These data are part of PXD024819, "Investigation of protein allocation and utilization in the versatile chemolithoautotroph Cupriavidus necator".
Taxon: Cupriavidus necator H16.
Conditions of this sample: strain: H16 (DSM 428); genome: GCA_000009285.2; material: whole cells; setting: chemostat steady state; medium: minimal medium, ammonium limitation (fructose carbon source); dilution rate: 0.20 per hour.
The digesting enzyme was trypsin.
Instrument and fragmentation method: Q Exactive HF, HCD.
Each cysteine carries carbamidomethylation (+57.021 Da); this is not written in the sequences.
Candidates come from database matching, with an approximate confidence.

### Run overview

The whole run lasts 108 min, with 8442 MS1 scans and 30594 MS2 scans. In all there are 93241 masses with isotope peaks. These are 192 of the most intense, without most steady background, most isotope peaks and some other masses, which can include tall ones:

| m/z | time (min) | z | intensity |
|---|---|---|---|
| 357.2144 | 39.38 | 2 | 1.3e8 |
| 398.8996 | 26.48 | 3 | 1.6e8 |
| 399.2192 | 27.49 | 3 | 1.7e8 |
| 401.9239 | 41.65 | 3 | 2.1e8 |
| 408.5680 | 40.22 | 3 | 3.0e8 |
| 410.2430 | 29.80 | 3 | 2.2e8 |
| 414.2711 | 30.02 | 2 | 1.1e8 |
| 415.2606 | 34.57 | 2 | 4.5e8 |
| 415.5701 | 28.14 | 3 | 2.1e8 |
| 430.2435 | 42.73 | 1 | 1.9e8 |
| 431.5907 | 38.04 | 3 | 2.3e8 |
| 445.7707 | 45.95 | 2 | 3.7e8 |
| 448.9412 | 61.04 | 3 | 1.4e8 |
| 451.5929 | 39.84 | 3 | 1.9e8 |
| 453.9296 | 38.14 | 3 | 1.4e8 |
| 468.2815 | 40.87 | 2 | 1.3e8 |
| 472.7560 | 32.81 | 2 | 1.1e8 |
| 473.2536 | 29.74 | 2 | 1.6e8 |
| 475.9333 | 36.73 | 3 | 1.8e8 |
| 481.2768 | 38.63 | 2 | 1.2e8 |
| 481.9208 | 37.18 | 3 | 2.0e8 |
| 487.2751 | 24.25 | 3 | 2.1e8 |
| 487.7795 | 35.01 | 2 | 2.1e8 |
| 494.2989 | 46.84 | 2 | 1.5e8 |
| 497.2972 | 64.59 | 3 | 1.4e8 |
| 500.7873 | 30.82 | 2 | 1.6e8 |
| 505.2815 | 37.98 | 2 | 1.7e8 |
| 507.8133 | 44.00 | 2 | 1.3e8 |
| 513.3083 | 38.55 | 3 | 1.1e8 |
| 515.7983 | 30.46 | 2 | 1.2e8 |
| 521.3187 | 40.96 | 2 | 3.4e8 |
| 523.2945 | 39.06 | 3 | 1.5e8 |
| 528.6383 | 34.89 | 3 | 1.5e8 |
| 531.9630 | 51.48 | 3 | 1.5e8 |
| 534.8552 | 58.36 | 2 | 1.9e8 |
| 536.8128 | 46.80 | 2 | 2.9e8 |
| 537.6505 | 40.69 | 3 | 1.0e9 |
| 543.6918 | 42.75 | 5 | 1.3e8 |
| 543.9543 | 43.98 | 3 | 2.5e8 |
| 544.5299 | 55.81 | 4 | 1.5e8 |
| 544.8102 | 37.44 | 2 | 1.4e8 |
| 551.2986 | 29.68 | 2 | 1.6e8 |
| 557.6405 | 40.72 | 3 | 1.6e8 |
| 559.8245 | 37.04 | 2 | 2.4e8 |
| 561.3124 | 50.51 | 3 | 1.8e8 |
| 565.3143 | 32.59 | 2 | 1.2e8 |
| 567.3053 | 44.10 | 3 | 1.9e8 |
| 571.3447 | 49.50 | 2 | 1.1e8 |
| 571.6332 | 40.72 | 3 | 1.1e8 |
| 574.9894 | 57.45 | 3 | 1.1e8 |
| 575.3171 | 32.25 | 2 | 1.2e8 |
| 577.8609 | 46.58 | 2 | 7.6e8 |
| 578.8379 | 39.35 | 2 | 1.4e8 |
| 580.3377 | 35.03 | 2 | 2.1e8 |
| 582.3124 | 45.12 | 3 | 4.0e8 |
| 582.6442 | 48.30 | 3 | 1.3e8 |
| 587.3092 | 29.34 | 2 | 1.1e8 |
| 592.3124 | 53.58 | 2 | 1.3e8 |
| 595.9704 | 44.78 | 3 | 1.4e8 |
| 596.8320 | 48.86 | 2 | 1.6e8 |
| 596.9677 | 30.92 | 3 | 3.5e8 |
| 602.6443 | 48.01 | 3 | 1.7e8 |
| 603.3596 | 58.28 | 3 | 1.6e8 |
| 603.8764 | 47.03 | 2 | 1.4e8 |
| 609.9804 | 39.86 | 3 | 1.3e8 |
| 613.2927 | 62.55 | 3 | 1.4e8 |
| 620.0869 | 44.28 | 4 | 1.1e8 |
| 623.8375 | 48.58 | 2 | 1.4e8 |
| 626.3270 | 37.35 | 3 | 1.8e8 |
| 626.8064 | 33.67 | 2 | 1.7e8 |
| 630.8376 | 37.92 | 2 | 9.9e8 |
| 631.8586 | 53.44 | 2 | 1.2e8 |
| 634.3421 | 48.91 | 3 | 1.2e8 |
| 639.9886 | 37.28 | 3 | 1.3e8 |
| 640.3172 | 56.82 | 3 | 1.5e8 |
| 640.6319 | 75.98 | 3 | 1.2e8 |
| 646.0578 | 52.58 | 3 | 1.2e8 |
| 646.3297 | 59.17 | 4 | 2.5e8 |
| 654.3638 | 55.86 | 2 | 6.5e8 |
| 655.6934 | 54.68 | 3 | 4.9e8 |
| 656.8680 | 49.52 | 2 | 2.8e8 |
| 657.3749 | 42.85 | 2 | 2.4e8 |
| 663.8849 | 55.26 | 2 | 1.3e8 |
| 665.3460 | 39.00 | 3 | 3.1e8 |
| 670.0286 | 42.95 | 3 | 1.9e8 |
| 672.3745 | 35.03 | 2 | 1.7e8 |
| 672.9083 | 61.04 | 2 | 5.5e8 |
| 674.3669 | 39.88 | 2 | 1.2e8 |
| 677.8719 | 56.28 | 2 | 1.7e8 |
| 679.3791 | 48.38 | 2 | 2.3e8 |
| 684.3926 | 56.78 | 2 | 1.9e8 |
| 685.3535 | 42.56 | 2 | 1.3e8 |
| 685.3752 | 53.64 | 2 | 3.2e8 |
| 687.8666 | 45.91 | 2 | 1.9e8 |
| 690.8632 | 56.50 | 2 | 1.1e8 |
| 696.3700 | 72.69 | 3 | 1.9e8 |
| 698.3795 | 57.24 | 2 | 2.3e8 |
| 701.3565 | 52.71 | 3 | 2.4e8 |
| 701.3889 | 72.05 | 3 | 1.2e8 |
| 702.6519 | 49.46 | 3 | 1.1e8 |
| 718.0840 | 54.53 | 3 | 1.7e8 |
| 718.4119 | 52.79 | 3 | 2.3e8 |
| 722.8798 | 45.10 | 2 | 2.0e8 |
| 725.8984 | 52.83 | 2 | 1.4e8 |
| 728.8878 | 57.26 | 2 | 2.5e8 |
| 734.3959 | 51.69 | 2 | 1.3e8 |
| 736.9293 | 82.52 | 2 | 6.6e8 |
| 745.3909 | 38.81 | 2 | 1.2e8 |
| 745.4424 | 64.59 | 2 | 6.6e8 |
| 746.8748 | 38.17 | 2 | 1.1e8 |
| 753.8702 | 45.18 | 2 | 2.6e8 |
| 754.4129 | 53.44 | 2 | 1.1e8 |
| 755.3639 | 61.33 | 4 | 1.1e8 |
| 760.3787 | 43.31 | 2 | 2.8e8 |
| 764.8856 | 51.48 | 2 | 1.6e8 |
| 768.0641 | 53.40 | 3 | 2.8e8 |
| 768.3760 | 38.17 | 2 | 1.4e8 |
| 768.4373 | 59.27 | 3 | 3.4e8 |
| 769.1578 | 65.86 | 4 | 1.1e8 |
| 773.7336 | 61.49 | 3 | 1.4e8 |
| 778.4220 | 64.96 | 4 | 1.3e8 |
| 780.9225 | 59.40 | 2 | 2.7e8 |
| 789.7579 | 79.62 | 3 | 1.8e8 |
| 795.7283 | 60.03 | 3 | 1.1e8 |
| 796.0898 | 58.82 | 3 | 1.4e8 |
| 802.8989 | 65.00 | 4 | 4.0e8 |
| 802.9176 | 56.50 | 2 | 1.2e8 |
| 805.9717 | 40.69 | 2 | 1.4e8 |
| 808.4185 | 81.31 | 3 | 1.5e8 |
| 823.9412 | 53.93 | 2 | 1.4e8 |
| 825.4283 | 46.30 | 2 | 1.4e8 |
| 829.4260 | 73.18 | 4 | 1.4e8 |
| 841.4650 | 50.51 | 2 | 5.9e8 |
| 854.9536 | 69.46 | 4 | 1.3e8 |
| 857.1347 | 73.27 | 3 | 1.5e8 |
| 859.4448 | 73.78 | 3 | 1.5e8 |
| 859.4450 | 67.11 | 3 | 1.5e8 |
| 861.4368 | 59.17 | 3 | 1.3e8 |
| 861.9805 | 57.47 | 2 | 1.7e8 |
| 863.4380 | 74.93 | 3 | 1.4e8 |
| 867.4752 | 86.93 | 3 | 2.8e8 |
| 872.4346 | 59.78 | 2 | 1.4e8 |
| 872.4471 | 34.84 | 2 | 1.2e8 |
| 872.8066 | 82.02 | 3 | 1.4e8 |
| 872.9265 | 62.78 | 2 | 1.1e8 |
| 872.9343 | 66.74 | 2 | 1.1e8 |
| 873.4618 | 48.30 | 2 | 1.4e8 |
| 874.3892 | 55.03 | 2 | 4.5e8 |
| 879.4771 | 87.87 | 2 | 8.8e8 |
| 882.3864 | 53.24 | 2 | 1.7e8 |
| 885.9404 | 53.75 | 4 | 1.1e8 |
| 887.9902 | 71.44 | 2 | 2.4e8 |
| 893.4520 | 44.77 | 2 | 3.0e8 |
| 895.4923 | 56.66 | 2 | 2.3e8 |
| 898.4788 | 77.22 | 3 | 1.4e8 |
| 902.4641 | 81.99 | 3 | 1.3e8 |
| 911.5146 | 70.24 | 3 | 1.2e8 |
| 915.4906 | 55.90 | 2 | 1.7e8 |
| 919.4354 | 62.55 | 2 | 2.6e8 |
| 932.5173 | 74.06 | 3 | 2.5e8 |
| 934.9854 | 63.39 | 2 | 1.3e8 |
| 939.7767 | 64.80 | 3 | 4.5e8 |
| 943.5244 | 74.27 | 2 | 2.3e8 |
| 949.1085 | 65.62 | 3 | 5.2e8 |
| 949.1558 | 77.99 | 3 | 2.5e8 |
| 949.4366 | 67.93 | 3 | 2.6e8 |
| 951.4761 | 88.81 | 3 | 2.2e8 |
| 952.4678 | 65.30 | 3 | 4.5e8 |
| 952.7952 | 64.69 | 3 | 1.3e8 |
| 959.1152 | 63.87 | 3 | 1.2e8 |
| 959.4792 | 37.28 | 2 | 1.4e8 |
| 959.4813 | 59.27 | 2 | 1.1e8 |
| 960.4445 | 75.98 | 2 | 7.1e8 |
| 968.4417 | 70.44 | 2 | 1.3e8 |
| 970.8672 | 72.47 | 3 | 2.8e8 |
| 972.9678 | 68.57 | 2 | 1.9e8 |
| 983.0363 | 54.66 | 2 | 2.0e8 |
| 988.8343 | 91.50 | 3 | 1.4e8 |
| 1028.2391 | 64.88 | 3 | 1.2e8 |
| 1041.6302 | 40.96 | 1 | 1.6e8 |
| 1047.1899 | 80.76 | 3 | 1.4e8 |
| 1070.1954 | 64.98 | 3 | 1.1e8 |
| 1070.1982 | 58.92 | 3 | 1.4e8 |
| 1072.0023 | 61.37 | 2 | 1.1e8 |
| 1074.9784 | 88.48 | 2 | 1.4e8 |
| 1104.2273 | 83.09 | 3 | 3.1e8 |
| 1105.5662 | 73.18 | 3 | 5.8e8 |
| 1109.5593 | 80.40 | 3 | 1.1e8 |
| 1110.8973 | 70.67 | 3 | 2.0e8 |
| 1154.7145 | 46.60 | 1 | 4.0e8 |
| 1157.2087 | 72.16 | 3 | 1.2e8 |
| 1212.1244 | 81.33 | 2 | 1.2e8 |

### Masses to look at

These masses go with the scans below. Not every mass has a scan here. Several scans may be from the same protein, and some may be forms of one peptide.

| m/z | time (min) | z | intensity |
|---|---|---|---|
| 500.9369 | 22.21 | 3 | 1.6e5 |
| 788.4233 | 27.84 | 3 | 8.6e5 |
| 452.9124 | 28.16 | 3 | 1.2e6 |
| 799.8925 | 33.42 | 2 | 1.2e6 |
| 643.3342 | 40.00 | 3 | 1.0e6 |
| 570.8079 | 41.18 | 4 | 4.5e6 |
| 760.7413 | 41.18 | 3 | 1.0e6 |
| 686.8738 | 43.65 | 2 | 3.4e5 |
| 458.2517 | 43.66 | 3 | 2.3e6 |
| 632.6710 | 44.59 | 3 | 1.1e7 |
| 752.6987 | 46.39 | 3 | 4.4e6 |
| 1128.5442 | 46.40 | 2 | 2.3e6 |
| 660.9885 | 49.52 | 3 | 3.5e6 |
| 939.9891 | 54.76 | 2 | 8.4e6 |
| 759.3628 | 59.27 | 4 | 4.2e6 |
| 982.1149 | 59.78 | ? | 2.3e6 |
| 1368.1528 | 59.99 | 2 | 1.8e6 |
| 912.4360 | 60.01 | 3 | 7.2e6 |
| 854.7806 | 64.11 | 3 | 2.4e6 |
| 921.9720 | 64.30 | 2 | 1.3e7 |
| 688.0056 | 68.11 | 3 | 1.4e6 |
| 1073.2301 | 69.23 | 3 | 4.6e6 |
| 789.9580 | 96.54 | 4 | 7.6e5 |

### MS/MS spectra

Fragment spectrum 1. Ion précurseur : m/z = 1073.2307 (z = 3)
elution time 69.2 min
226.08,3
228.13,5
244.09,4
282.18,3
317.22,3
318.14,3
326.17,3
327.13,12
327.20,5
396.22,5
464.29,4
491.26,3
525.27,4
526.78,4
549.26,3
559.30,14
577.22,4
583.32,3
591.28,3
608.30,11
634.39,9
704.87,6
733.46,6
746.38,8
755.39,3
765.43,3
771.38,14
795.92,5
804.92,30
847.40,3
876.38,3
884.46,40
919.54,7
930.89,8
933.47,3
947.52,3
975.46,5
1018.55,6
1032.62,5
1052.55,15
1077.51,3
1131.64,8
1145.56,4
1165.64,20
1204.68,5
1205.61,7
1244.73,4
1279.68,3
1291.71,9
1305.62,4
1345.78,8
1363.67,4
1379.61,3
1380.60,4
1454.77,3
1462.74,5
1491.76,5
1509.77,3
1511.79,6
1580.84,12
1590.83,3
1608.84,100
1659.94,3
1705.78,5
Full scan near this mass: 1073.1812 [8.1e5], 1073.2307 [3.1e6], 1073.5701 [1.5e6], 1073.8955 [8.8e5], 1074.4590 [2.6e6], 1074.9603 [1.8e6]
Proposed peptide: RSPFAPDIPAINETVPGYSGDLWVGLFAVK as its M+1 isotope
Conf.: 0.99
Lower-ranked matches: -
Marked peaks:
internal-NE-H2O 226.08
internal-IN 228.13
internal-NE 244.09
internal-IPA 282.18
y3+ 317.22
internal-PGY 318.14
internal-PDI 326.17
internal-PAIN 396.22
y4+ 464.29
b9++ 491.26
internal-PAINE 525.27
b10++ 526.78
b5+ 559.30
internal-PGYSGD 577.22
b11++ 583.32
y6+ 634.39
b13++ 704.87
y7+ 733.46
b14-H2O++ 746.38
b14++ 755.39
b7+ 771.38
b15-H2O++ 795.92
b15++ 804.92
b8+ 884.46
y8+ 919.54
y9+ 1032.62
b10+ 1052.55
b11+ 1165.64
y11+ 1204.68
b12+ 1279.68
y12+ 1291.71
y13+ 1454.77
b14-H2O+ 1491.76
b14+ 1509.77
y14+ 1511.79
a15+ 1580.84
b15-H2O+ 1590.83
b15+ 1608.84

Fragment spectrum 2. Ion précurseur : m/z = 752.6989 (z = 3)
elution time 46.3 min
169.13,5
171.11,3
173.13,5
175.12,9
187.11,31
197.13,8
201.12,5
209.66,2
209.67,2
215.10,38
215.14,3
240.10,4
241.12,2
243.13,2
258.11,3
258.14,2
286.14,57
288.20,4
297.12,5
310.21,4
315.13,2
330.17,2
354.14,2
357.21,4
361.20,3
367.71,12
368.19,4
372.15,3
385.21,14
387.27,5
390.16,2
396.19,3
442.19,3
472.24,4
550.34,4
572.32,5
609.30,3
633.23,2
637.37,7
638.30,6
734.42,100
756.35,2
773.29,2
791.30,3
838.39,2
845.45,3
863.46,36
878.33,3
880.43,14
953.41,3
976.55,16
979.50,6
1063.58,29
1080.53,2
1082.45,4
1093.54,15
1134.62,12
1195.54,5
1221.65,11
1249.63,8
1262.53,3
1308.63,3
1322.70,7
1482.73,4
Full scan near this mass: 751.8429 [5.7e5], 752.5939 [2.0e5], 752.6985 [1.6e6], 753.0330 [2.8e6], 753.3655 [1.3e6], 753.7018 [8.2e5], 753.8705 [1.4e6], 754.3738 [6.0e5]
Proposed peptide: DVAVSSGSACTSASLEPSYVLR
Conf.: 0.99
Lower-ranked matches: -
Marked peaks:
internal-VA 171.11
internal-SL-CO 173.13
y1+ 175.12
a2+ 187.11
internal-SL 201.12
b2+ 215.10
internal-LE-CO 215.14
internal-LE 243.13
a3+ 258.14
b3+ 286.14
y2+ 288.20
internal-SLE 330.17
a4+ 357.21
y6++ 367.71
b4+ 385.21
y3+ 387.27
b5+ 472.24
y4+ 550.34
y5+ 637.37
y6+ 734.42
b9-H2O+ 756.35
y7-H2O+ 845.45
y7+ 863.46
y8+ 976.55
y9+ 1063.58
y10+ 1134.62
y11+ 1221.65
b14-H2O+ 1262.53
y12+ 1322.70
y13+ 1482.73

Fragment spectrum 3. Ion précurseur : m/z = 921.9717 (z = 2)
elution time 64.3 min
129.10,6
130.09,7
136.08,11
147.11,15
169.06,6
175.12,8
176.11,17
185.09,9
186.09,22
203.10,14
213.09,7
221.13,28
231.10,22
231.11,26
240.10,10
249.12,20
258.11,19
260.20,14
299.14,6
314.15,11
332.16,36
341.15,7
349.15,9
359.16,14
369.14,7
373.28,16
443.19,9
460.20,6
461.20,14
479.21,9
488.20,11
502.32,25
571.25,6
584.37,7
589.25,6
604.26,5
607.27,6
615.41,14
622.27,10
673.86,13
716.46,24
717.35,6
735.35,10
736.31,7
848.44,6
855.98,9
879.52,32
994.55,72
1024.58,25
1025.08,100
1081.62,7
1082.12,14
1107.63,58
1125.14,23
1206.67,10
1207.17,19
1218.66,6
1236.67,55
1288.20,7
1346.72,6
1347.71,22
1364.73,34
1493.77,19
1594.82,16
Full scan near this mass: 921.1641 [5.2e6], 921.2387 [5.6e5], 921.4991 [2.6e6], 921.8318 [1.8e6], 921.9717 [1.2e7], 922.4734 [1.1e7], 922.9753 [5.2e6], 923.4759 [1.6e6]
Proposed peptide: FTTEQEIDYTIELLK
Conf.: 0.99
Lower-ranked matches: -
Marked peaks:
y1-H2O+ 129.10
y1-NH3+ 130.09
immonium Y 136.08
y1+ 147.11
internal-TT-H2O 185.09
internal-TT 203.10
internal-TE-H2O 213.09
a2+ 221.13
internal-TE 231.10
b2-H2O+ 231.11
internal-EQ-H2O 240.10
b2+ 249.12
internal-EQ 258.11
y2+ 260.20
b3-H2O+ 332.16
internal-TEQ-H2O 341.15
internal-TEQ 359.16
y3+ 373.28
internal-TTEQ 460.20
b4-H2O+ 461.20
b4+ 479.21
internal-TEQE 488.20
y4+ 502.32
b5+ 607.27
y5+ 615.41
y11-H2O++ 673.86
y6+ 716.46
y14++ 848.44
y7+ 879.52
y8+ 994.55
y9+ 1107.63
y10-H2O+ 1218.66
y10+ 1236.67
y11-H2O+ 1346.72
y11-NH3+ 1347.71
y11+ 1364.73
y12+ 1493.77
y13+ 1594.82

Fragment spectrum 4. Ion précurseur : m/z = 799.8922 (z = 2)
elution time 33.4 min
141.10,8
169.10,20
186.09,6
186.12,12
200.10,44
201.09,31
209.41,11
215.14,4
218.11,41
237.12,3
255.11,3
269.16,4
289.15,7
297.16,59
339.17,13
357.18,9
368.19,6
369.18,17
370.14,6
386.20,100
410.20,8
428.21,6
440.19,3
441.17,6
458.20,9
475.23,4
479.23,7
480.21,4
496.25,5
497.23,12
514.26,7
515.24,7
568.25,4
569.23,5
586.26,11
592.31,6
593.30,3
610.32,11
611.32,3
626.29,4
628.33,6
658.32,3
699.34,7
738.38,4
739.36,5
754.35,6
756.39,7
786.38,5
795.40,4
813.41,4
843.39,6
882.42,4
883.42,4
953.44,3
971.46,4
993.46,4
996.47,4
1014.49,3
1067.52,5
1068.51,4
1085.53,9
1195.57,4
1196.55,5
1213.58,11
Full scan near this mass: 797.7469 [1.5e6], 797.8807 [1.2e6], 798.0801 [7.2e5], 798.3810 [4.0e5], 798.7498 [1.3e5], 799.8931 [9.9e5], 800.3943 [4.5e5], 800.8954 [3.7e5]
Proposed peptide: ELNASLQGSGGAQPAQA
Conf.: 0.99
Lower-ranked matches: -
Marked peaks:
internal-PA-CO 141.10
internal-PA 169.10
internal-NA 186.09
y2-H2O+ 200.10
y2-NH3+ 201.09
a2+ 215.14
y2+ 218.11
y3+ 289.15
internal-AQP 297.16
b3-H2O+ 339.17
b3+ 357.18
y4-H2O+ 368.19
y4-NH3+ 369.18
y4+ 386.20
b4-H2O+ 410.20
b4+ 428.21
b5-H2O+ 497.23
y5+ 514.26
b5+ 515.24
b6-H2O+ 610.32
b6+ 628.33
y8+ 699.34
b7-H2O+ 738.38
b7-NH3+ 739.36
b7+ 756.39
y9+ 786.38
b8-H2O+ 795.40
b8+ 813.41
y10+ 843.39
b9-H2O+ 882.42
b9-NH3+ 883.42
y11-H2O+ 953.44
y11+ 971.46
b11-H2O+ 996.47
b11+ 1014.49
b12-H2O+ 1067.52
b12-NH3+ 1068.51
b12+ 1085.53
b13-H2O+ 1195.57
b13-NH3+ 1196.55
b13+ 1213.58

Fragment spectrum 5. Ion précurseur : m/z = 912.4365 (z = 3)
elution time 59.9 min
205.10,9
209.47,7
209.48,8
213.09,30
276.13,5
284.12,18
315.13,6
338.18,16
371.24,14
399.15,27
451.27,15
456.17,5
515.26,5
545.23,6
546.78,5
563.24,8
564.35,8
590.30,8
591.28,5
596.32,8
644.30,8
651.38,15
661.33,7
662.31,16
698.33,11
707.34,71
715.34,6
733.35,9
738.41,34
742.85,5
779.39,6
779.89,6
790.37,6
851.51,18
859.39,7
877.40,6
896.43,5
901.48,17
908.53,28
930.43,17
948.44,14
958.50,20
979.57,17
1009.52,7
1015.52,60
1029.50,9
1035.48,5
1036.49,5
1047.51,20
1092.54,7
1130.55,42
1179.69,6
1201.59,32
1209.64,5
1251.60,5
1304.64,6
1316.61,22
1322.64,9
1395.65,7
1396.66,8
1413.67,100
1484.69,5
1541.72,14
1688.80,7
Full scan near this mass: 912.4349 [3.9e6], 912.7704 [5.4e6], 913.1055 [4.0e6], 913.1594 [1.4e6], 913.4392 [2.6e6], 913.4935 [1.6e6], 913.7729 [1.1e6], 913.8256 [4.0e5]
Proposed peptide: AGADTFVAGSAVFGAPDADGGYSSILYR
Conf.: 0.99
Lower-ranked matches: -
Marked peaks:
internal-FG 205.10
internal-PD 213.09
internal-FGA 276.13
internal-APD 284.12
b4+ 315.13
y2+ 338.18
internal-PDAD 399.15
y3+ 451.27
internal-PDADG 456.17
b6-H2O+ 545.23
b6+ 563.24
y4+ 564.35
b7-H2O+ 644.30
y5+ 651.38
b7+ 662.31
y13-H2O++ 698.33
y13++ 707.34
b8-H2O+ 715.34
b8+ 733.35
y6+ 738.41
y14++ 742.85
b9+ 790.37
b10-H2O+ 859.39
b10+ 877.40
y7+ 901.48
b11-H2O+ 930.43
b11+ 948.44
y8+ 958.50
y9+ 1015.52
b12-H2O+ 1029.50
b12+ 1047.51
y10+ 1130.55
y11+ 1201.59
b14+ 1251.60
y12+ 1316.61
b15+ 1322.64
y13-H2O+ 1395.65
y13-H2O+ M+1 1396.66
y13+ 1413.67
y14+ 1484.69
y15+ 1541.72
y16+ 1688.80

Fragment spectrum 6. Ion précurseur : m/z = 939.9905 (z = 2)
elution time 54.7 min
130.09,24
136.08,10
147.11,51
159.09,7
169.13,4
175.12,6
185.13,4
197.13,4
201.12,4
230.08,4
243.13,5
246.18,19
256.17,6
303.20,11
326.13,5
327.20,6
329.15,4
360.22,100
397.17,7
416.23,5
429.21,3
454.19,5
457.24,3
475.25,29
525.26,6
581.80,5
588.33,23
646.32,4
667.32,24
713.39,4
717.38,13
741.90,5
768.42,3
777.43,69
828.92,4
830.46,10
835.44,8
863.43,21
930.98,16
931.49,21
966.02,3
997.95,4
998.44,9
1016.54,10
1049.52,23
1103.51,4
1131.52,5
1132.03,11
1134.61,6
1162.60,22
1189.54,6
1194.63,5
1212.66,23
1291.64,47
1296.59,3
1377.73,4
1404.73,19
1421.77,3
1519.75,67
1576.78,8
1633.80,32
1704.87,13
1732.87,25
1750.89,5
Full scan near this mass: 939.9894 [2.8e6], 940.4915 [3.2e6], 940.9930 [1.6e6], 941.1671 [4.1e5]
Proposed peptide: [-17.0265]-QVDAGGRPVWLEIDGGVK
Conf.: 0.99
Lower-ranked matches: -
Marked peaks:
y1-NH3+ 130.09
y1+ 147.11
immonium W 159.09
internal-PV-CO 169.13
internal-PV 197.13
internal-DGG 230.08
internal-LE 243.13
y2+ 246.18
y3+ 303.20
b3+ 326.13
internal-DGGV 329.15
y4+ 360.22
b4+ 397.17
internal-WLE 429.21
b5+ 454.19
y5-H2O+ 457.24
y5+ 475.25
b10++ 525.26
b11++ 581.80
y6+ 588.33
b12++ 646.32
b7+ 667.32
y13++ 713.39
y7+ 717.38
y14++ 741.90
y15-H2O++ 768.42
y15++ 777.43
y8+ 830.46
a9+ 835.44
b9+ 863.43
prec-H2O++ 930.98
prec-H2O++ M+1 931.49
y9+ 1016.54
b10+ 1049.52
a11+ 1134.61
b11+ 1162.60
y11+ 1212.66
b12+ 1291.64
b13+ 1404.73
b14+ 1519.75
b15+ 1576.78
b16+ 1633.80
a17+ 1704.87
b17+ 1732.87

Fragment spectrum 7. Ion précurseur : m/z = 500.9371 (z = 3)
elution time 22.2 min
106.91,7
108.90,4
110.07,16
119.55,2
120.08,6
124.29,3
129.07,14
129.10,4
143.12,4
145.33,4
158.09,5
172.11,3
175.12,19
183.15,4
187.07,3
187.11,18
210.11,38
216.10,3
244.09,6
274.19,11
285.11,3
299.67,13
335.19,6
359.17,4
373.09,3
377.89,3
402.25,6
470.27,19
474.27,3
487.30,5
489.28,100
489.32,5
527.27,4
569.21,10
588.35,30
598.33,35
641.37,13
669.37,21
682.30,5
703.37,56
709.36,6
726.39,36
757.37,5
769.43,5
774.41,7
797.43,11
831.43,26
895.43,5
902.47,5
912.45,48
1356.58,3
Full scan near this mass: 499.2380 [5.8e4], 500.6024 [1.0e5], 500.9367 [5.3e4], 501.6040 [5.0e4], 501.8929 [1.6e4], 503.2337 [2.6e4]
Proposed peptide: ARLEQAGADVSQVR as its M+1 isotope
Conf.: 0.99
Lower-ranked matches: -
Marked peaks:
internal-AG 129.07
y1-NH3+ 158.09
y1+ 175.12
internal-AD 187.07
internal-VS 187.11
internal-SQ 216.10
internal-GAD 244.09
y2+ 274.19
b5++ 299.67
b6++ 335.19
y3+ 402.25
b4+ 470.27
y4+ 489.28
y5+ 588.35
b5+ 598.33
a6+ 641.37
b6+ 669.37
y6+ 703.37
b7-NH3+ 709.36
b7+ 726.39
a8+ 769.43
y7+ 774.41
b8+ 797.43
y8+ 831.43
b9-NH3+ 895.43
y9+ 902.47
b9+ 912.45

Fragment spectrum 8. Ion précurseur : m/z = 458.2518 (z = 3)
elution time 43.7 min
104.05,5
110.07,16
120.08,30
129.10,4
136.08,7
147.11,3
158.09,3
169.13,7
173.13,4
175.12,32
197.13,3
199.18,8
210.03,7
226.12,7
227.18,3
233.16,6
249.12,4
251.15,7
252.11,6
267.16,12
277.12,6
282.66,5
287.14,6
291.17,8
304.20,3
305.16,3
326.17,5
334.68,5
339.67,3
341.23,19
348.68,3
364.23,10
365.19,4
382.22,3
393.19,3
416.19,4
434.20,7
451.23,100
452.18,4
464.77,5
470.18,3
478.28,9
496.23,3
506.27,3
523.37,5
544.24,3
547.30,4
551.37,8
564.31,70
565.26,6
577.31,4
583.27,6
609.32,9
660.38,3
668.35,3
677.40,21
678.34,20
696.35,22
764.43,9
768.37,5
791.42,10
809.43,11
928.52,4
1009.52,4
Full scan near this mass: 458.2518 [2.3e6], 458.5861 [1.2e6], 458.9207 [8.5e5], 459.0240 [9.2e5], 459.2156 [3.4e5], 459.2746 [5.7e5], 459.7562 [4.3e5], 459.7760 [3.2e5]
Proposed peptide: ILHNMSLLFER
Conf.: 0.99
Lower-ranked matches: -
Marked peaks:
immonium M 104.05
immonium H 110.07
immonium F 120.08
y1-NH3+ 158.09
y1+ 175.12
a2+ 199.18
y3++ 226.12
b2+ 227.18
internal-FE-CO 249.12
internal-LH 251.15
internal-HN 252.11
internal-FE 277.12
y4++ 282.66
y2-NH3+ 287.14
b5++ 305.16
b6-H2O++ 339.67
b6++ 348.68
b3+ 364.23
internal-LHN 365.19
y3-NH3+ 434.20
y3+ 451.23
internal-HNMS 470.18
b4+ 478.28
internal-LHNM 496.23
y4+ 564.31
b5+ 609.32
a6+ 668.35
y5+ 677.40
b6-H2O+ 678.34
b6+ 696.35
y6+ 764.43
b7-H2O+ 791.42
b7+ 809.43
y8+ 1009.52

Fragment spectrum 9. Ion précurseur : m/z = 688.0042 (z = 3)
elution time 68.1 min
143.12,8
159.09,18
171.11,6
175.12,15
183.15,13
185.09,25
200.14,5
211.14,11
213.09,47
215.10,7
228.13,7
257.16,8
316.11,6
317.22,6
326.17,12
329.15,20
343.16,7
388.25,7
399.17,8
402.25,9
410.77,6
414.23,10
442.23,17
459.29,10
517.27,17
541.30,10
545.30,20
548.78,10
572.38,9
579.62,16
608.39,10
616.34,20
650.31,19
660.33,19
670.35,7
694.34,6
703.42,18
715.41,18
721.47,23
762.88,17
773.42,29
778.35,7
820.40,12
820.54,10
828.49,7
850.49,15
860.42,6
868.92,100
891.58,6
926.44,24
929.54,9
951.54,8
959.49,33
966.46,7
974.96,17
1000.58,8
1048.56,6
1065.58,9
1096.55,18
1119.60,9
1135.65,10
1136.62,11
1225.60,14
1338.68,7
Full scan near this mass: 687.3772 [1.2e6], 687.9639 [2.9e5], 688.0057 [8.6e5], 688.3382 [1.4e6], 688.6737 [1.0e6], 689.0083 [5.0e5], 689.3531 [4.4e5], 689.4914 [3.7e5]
Proposed peptide: LPDPDWLEHWLDEQIR
Conf.: 0.99
Lower-ranked matches: -
Marked peaks:
immonium W 159.09
y1+ 175.12
a2+ 183.15
internal-PD-CO 185.09
b2+ 211.14
internal-PD 213.09
b3+ 326.17
internal-PDW 399.17
y4+ 545.30
y8++ 548.78
y13+++ 579.62
y15+++ 650.31
y5+ 660.33
y11++ 762.88
y6+ 773.42
internal-PDWLEH 778.35
y12++ 820.40
y13-NH3++ 860.42
y13++ 868.92
y14++ 926.44
y7+ 959.49
b8+ 966.46
y15++ 974.96
y8+ 1096.55
y9+ 1225.60
y10+ 1338.68

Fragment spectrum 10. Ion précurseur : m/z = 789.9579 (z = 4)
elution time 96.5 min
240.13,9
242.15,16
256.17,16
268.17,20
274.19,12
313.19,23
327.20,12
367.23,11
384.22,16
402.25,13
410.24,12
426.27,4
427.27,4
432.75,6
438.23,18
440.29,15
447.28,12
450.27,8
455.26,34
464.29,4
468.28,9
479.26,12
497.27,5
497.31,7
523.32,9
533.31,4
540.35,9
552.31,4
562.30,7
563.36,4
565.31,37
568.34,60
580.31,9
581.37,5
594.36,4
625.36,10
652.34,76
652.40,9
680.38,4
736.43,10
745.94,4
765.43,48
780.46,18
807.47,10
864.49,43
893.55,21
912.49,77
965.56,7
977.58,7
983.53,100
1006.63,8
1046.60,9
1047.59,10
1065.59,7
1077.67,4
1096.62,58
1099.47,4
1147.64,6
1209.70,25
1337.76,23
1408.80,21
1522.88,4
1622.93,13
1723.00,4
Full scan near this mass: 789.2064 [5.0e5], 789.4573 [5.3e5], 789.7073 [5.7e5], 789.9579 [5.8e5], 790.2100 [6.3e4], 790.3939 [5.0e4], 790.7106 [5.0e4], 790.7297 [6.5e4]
Proposed peptide: AALQALPAAGLSTPAVVTLAQLIAFLSYQVR as its M+3 isotope
Conf.: 0.99
Lower-ranked matches: -
Marked peaks:
internal-PAA 240.13
internal-LQ 242.15
b3+ 256.17
internal-PAV 268.17
y2+ 274.19
internal-ALQ 313.19
internal-PAVV 367.23
b4+ 384.22
y3+ 402.25
internal-QALP 410.24
internal-LQAL 426.27
a5+ 427.27
b5-NH3+ 438.23
b5+ 455.26
internal-PAVVT 468.28
internal-PAAGLS 497.27
a6+ 540.35
y4+ 565.31
b6+ 568.34
internal-PAVVTL 581.37
y5+ 652.34
b8+ 736.43
y6+ 765.43
b9+ 807.47
b10+ 864.49
y7+ 912.49
b11+ 977.58
y8+ 983.53
b12-H2O+ 1046.60
b12-NH3+ 1047.59
y9+ 1096.62
b13-H2O+ 1147.64
y10+ 1209.70
y11+ 1337.76
y12+ 1408.80
y14+ 1622.93

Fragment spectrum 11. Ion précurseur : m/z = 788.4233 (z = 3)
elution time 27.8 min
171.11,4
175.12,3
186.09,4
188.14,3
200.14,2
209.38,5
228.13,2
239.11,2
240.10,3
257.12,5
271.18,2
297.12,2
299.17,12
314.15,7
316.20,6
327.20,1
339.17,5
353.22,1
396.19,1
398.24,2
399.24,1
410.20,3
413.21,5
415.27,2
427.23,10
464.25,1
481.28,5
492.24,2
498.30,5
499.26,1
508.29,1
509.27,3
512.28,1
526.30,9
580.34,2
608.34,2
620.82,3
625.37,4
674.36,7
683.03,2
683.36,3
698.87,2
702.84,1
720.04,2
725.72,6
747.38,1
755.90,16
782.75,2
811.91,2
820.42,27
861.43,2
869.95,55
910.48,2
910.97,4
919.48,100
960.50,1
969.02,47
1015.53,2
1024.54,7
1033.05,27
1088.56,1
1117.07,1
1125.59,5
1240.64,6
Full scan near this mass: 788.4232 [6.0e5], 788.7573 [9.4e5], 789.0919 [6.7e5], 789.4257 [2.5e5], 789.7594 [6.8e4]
Proposed peptide: LGQQVVVENRPGAGGNIGTQAAAR
Conf.: 0.99
Lower-ranked matches: -
Marked peaks:
b2+ 171.11
y1+ 175.12
internal-GQ 186.09
internal-QV-CO 200.14
internal-QV 228.13
internal-QQ 257.12
a3+ 271.18
b3+ 299.17
internal-GQQ 314.15
internal-QVV 327.20
a4+ 399.24
b4-NH3+ 410.20
internal-GQQV 413.21
b4+ 427.23
a5+ 498.30
y5-NH3+ 499.26
b5-H2O+ 508.29
b5-NH3+ 509.27
b5+ 526.30
b6-NH3+ 608.34
y14++ 620.82
b6+ 625.37
y7+ 674.36
y15++ 698.87
y16-NH3++ 747.38
y16++ 755.90
prec-NH3+++ 782.75
y17-NH3++ 811.91
y17++ 820.42
y18-NH3++ 861.43
y18++ 869.95
y19-H2O++ 910.48
y19-NH3++ 910.97
y19++ 919.48
y20-NH3++ 960.50
y20++ 969.02
y11+ 1015.53
y21-NH3++ 1024.54
y21++ 1033.05
y22-NH3++ 1088.56
y23-NH3++ 1117.07
y23++ 1125.59
y14+ 1240.64

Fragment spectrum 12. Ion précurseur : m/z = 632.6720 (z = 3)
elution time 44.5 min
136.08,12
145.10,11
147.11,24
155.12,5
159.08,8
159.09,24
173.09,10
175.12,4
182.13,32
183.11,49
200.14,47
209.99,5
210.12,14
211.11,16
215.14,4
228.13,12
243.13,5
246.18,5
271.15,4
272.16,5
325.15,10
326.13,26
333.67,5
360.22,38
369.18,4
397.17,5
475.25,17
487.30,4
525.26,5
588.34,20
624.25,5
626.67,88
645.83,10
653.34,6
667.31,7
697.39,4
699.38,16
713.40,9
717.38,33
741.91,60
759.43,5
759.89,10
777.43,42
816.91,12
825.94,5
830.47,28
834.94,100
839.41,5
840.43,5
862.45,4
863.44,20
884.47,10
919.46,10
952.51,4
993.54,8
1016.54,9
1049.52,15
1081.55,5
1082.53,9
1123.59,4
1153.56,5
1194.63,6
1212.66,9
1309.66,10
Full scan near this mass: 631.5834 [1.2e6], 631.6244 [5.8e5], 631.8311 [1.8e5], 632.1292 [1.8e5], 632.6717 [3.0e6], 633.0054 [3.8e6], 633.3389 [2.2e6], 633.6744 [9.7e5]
Relative to scan 6, this peptide measures about 17.03 Da heavier. Recurring here: scan 6's y6+, y7+, y8+, y9+, y11+, y13++, y14++ and y15++.
Proposed peptide: QVDAGGRPVWLEIDGGVK
Conf.: 0.99
Lower-ranked matches: -
Marked peaks:
y1+ 147.11
immonium W 159.09
a2+ 200.14
b2-H2O+ 210.12
b2-NH3+ 211.11
internal-LE-CO 215.14
b2+ 228.13
internal-LE 243.13
y2+ 246.18
internal-GGR 271.15
b3-H2O+ 325.15
b3-NH3+ 326.13
b7-H2O++ 333.67
y4+ 360.22
b4-NH3+ 397.17
y5+ 475.25
b10-NH3++ 525.26
y6+ 588.34
prec-H2O+++ 626.67
b12-H2O++ 645.83
b7-NH3+ 667.31
y13++ 713.40
y7+ 717.38
y14++ 741.91
b14-H2O++ 759.89
y15++ 777.43
b16-H2O++ 816.91
y16-H2O++ 825.94
y8+ 830.47
y16++ 834.94
b9-H2O+ 862.45
b9-NH3+ 863.44
y17++ 884.47
y9+ 1016.54
b10-NH3+ 1049.52
y11+ 1212.66

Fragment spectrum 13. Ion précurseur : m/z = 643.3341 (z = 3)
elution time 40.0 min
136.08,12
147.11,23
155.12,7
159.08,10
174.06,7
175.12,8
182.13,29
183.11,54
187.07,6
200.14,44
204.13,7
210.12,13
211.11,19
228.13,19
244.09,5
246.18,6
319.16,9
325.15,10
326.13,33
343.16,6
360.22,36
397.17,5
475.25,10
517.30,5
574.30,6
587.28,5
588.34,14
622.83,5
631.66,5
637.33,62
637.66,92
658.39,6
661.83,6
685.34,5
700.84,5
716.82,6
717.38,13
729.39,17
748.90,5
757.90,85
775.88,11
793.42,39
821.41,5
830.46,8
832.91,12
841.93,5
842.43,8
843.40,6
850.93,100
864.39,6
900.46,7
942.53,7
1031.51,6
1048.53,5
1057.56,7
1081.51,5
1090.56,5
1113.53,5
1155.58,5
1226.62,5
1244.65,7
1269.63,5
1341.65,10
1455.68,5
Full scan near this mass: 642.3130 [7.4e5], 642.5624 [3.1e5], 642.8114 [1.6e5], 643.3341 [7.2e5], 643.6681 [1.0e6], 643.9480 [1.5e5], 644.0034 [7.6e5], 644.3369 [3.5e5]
Relative to scan 12, this peptide measures about 31.99 Da heavier. The peaks in common include scan 12's b2+, y1+, y2+, y4+, y5+, y6+, y7+ and y8+. Moved by the same mass, divided by the ion's charge: that scan's y9+ to 1048.53, y11+ to 1244.65, y13++ to 729.39, y14++ to 757.90, y15++ to 793.42.
Proposed peptide: QVDAGGRPVW[+31.9898]LEIDGGVK
Conf.: 0.90
Lower-ranked matches: -
Marked peaks:
y1+ 147.11
internal-DA-CO 159.08
internal-DA 187.07
a2+ 200.14
b2-H2O+ 210.12
b2-NH3+ 211.11
b2+ 228.13
internal-DAG 244.09
y2+ 246.18
b3-H2O+ 325.15
b3-NH3+ 326.13
b3+ 343.16
y4+ 360.22
b4-NH3+ 397.17
y5+ 475.25
y6+ 588.34
y11++ 622.83
prec-H2O+++ 637.33
prec-NH3+++ 637.66
b12-H2O++ 661.83
y7+ 717.38
y13++ 729.39
y14-H2O++ 748.90
y14++ 757.90
b14-H2O++ 775.88
y15++ 793.42
y8+ 830.46
b16-H2O++ 832.91
y16-H2O++ 841.93
y16-H2O++ M+1 842.43
y16++ 850.93
y17++ 900.46
y9-NH3+ 1031.51
y9+ 1048.53
b10-NH3+ 1081.51
y11+ 1244.65

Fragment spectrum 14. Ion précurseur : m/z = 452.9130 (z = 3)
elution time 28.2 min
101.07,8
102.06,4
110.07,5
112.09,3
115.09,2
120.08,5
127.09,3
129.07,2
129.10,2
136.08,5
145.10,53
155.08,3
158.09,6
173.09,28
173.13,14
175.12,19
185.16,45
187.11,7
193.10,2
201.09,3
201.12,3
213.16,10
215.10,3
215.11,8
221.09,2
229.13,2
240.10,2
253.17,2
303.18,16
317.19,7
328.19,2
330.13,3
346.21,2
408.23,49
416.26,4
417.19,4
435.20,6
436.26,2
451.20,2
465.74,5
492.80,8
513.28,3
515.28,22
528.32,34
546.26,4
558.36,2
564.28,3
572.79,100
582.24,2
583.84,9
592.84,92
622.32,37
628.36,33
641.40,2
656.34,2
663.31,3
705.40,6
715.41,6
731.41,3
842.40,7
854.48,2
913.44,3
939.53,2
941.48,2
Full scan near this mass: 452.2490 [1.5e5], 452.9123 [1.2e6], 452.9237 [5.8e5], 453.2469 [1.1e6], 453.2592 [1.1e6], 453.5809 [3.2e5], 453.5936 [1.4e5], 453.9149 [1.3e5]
Proposed peptide: LVDVDLRGGEQR
Conf.: 0.99
Lower-ranked matches: -
Marked peaks:
immonium Q 101.07
immonium E 102.06
immonium R-NH3 112.09
y1-NH3+ 158.09
y1+ 175.12
a2+ 185.16
internal-VD-CO 187.11
b2+ 213.16
internal-VD 215.10
y2+ 303.18
b3+ 328.19
internal-DVD 330.13
y7++ 408.23
y8++ 465.74
y9++ 515.28
y5+ 546.26
y10-NH3++ 564.28
y10++ 572.79
y11++ 622.32
y8-NH3+ 913.44

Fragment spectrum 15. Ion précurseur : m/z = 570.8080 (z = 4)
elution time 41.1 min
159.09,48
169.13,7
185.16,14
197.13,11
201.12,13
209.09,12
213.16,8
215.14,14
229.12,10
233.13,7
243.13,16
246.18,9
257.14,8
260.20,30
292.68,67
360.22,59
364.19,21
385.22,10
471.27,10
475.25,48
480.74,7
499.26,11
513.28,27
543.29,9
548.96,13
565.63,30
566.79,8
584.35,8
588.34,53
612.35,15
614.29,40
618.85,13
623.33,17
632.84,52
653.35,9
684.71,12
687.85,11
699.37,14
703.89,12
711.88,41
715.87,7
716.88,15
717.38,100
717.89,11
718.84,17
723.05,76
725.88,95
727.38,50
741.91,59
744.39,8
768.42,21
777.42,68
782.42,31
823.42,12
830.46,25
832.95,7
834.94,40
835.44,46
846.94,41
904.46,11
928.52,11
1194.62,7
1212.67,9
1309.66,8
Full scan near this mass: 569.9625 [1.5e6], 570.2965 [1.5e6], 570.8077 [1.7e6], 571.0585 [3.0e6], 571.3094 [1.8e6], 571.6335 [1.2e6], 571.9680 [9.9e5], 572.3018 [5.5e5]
Relative to scan 12, this peptide measures about 384.21 Da heavier. Shared peaks include scan 12's y5+, y6+, y7+, y8+, y11+, y14++, y15++ and y16++. Shifted by that mass: that scan's b2+ to 612.35 (b5+ here).
Proposed peptide: IDRQVDAGGRPVWLEIDGGVK
Conf.: 0.99
Lower-ranked matches: -
Marked peaks:
immonium W 159.09
internal-PV-CO 169.13
internal-PV 197.13
a2+ 201.12
internal-LE-CO 215.14
b2+ 229.12
internal-LE 243.13
y2+ 246.18
b4++ 257.14
y4+ 360.22
b6++ 364.19
b3+ 385.22
y5+ 475.25
internal-DRQV 499.26
b4+ 513.28
a5+ 584.35
y6+ 588.34
b5+ 612.35
b12++ 632.84
y19+++ 684.71
y7-H2O+ 699.37
b13-H2O++ 716.88
y7+ 717.38
y20+++ 723.05
b13++ 725.88
b6+ 727.38
y14++ 741.91
y15-H2O++ 768.42
y15++ 777.42
b14++ 782.42
y8+ 830.46
y16++ 834.94
y16++ M+1 835.44
b15++ 846.94
y11+ 1212.67

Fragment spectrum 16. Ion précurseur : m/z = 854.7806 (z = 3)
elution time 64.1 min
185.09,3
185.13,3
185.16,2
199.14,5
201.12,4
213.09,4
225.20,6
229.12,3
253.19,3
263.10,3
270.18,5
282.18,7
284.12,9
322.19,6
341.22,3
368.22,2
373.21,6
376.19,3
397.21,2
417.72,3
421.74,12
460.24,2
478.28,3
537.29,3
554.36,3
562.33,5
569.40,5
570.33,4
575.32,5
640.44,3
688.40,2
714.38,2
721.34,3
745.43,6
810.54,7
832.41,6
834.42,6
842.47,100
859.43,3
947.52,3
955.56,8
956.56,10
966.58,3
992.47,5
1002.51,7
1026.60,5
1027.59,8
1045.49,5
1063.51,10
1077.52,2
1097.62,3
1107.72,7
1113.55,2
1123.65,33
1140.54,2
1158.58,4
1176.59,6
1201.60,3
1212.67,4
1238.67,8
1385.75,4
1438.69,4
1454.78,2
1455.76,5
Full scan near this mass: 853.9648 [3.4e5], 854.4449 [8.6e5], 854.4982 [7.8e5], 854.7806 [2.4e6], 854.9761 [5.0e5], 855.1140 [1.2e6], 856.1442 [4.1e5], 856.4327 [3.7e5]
Proposed peptide: VVAATQGSYDALFDPALPGLSLAER as its M+1 isotope
Conf.: 0.99
Lower-ranked matches: -
Marked peaks:
internal-DP-CO 185.09
internal-AL 185.13
b2+ 199.14
internal-LS 201.12
internal-DP 213.09
internal-FD 263.10
b3+ 270.18
internal-PAL 282.18
internal-DPA 284.12
b4+ 341.22
internal-LFD 376.19
internal-DPAL 397.21
y8++ 421.74
y9++ 478.28
y11++ 562.33
b6+ 570.33
y5+ 575.32
y6+ 688.40
b8+ 714.38
y8+ 842.47
b9-H2O+ 859.43
y9+ 955.56
y9+ M+1 956.56
b10+ 992.47
y10+ 1026.60
y10+ M+1 1027.59
b11-H2O+ 1045.49
b11+ 1063.51
y11+ 1123.65
b12-H2O+ 1158.58
b12+ 1176.59
y12+ 1238.67
y13+ 1385.75
b14+ 1438.69

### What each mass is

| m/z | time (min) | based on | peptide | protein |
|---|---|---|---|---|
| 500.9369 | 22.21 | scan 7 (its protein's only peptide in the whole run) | ARLEQAGADVSQVR as its M+1 isotope | CMD domain protein (Q0KBA4) (rests on one peptide) |
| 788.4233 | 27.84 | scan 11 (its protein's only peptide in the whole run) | LGQQVVVENRPGAGGNIGTQAAAR | Probable extra-cytoplasmic solute receptor (Q0JZC6) (rests on one peptide) |
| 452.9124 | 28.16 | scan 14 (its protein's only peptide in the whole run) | LVDVDLRGGEQR | Glutathione S-transferase (Q0K363) (rests on one peptide) |
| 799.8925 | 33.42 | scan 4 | ELNASLQGSGGAQPAQA | Ferritin-like domain-containing protein (Q0KFD0) |
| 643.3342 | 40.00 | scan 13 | QVDAGGRPVW[+31.9898]LEIDGGVK | rpe1 |
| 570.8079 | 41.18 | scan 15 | IDRQVDAGGRPVWLEIDGGVK | rpe1 |
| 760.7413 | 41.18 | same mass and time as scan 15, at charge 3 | IDRQVDAGGRPVWLEIDGGVK | rpe1 |
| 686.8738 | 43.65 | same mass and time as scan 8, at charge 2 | ILHNMSLLFER | Ferritin-like domain-containing protein (Q0KFD0) |
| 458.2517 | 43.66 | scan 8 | ILHNMSLLFER | Ferritin-like domain-containing protein (Q0KFD0) |
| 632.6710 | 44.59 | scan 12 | QVDAGGRPVWLEIDGGVK | rpe1 |
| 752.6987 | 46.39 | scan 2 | DVAVSSGSACTSASLEPSYVLR | iscS |
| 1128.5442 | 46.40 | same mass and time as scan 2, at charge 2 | DVAVSSGSACTSASLEPSYVLR | iscS |
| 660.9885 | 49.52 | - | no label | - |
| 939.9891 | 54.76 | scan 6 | [-17.0265]-QVDAGGRPVWLEIDGGVK | rpe1 |
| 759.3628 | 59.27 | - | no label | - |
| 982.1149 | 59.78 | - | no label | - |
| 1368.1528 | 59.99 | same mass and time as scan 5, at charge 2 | AGADTFVAGSAVFGAPDADGGYSSILYR | rpe1 |
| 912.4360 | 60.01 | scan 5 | AGADTFVAGSAVFGAPDADGGYSSILYR | rpe1 |
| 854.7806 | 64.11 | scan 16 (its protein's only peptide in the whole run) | VVAATQGSYDALFDPALPGLSLAER as its M+1 isotope | CMD domain protein (Q0KBA4) (rests on one peptide) |
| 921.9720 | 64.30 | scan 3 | FTTEQEIDYTIELLK | iscS |
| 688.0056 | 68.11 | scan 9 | LPDPDWLEHWLDEQIR | Ferritin-like domain-containing protein (Q0KFD0) |
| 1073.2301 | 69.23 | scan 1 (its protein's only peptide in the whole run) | RSPFAPDIPAINETVPGYSGDLWVGLFAVK as its M+1 isotope | Probable extra-cytoplasmic solute receptor (Q0JZC6) (rests on one peptide) |
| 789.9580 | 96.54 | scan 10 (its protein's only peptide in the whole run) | AALQALPAAGLSTPAVVTLAQLIAFLSYQVR as its M+3 isotope | CMD domain protein (Q0KBA4) (rests on one peptide) |

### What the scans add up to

- Scans 1 and 11: 2 peptides of Probable extra-cytoplasmic solute receptor (H16_B2116, Q0JZC6). These scans cover residues 63-86 and 233-262 of its 327 residues.
- Scans 2 and 3: 2 peptides of Cysteine desulfurase IscS (iscS, Q0KCH2). These scans cover residues 320-341 and 361-375 of its 405 residues.
- Scans 4, 8 and 9: 3 peptides of Ferritin-like domain-containing protein (H16_A0139, Q0KFD0). These scans cover residues 219-234, 247-257 and 271-287 of its 287 residues.
- Scans 5, 6, 12, 13 and 15: 3 peptides of Ribulose-phosphate 3-epimerase 1 (rpe1, P40117). These scans cover residues 176-196 and 206-233 of its 241 residues.
- Scans 7, 10 and 16: 3 peptides of CMD domain protein (H16_A1585, Q0KBA4). These scans cover residues 34-58, 80-93 and 128-158 of its 178 residues.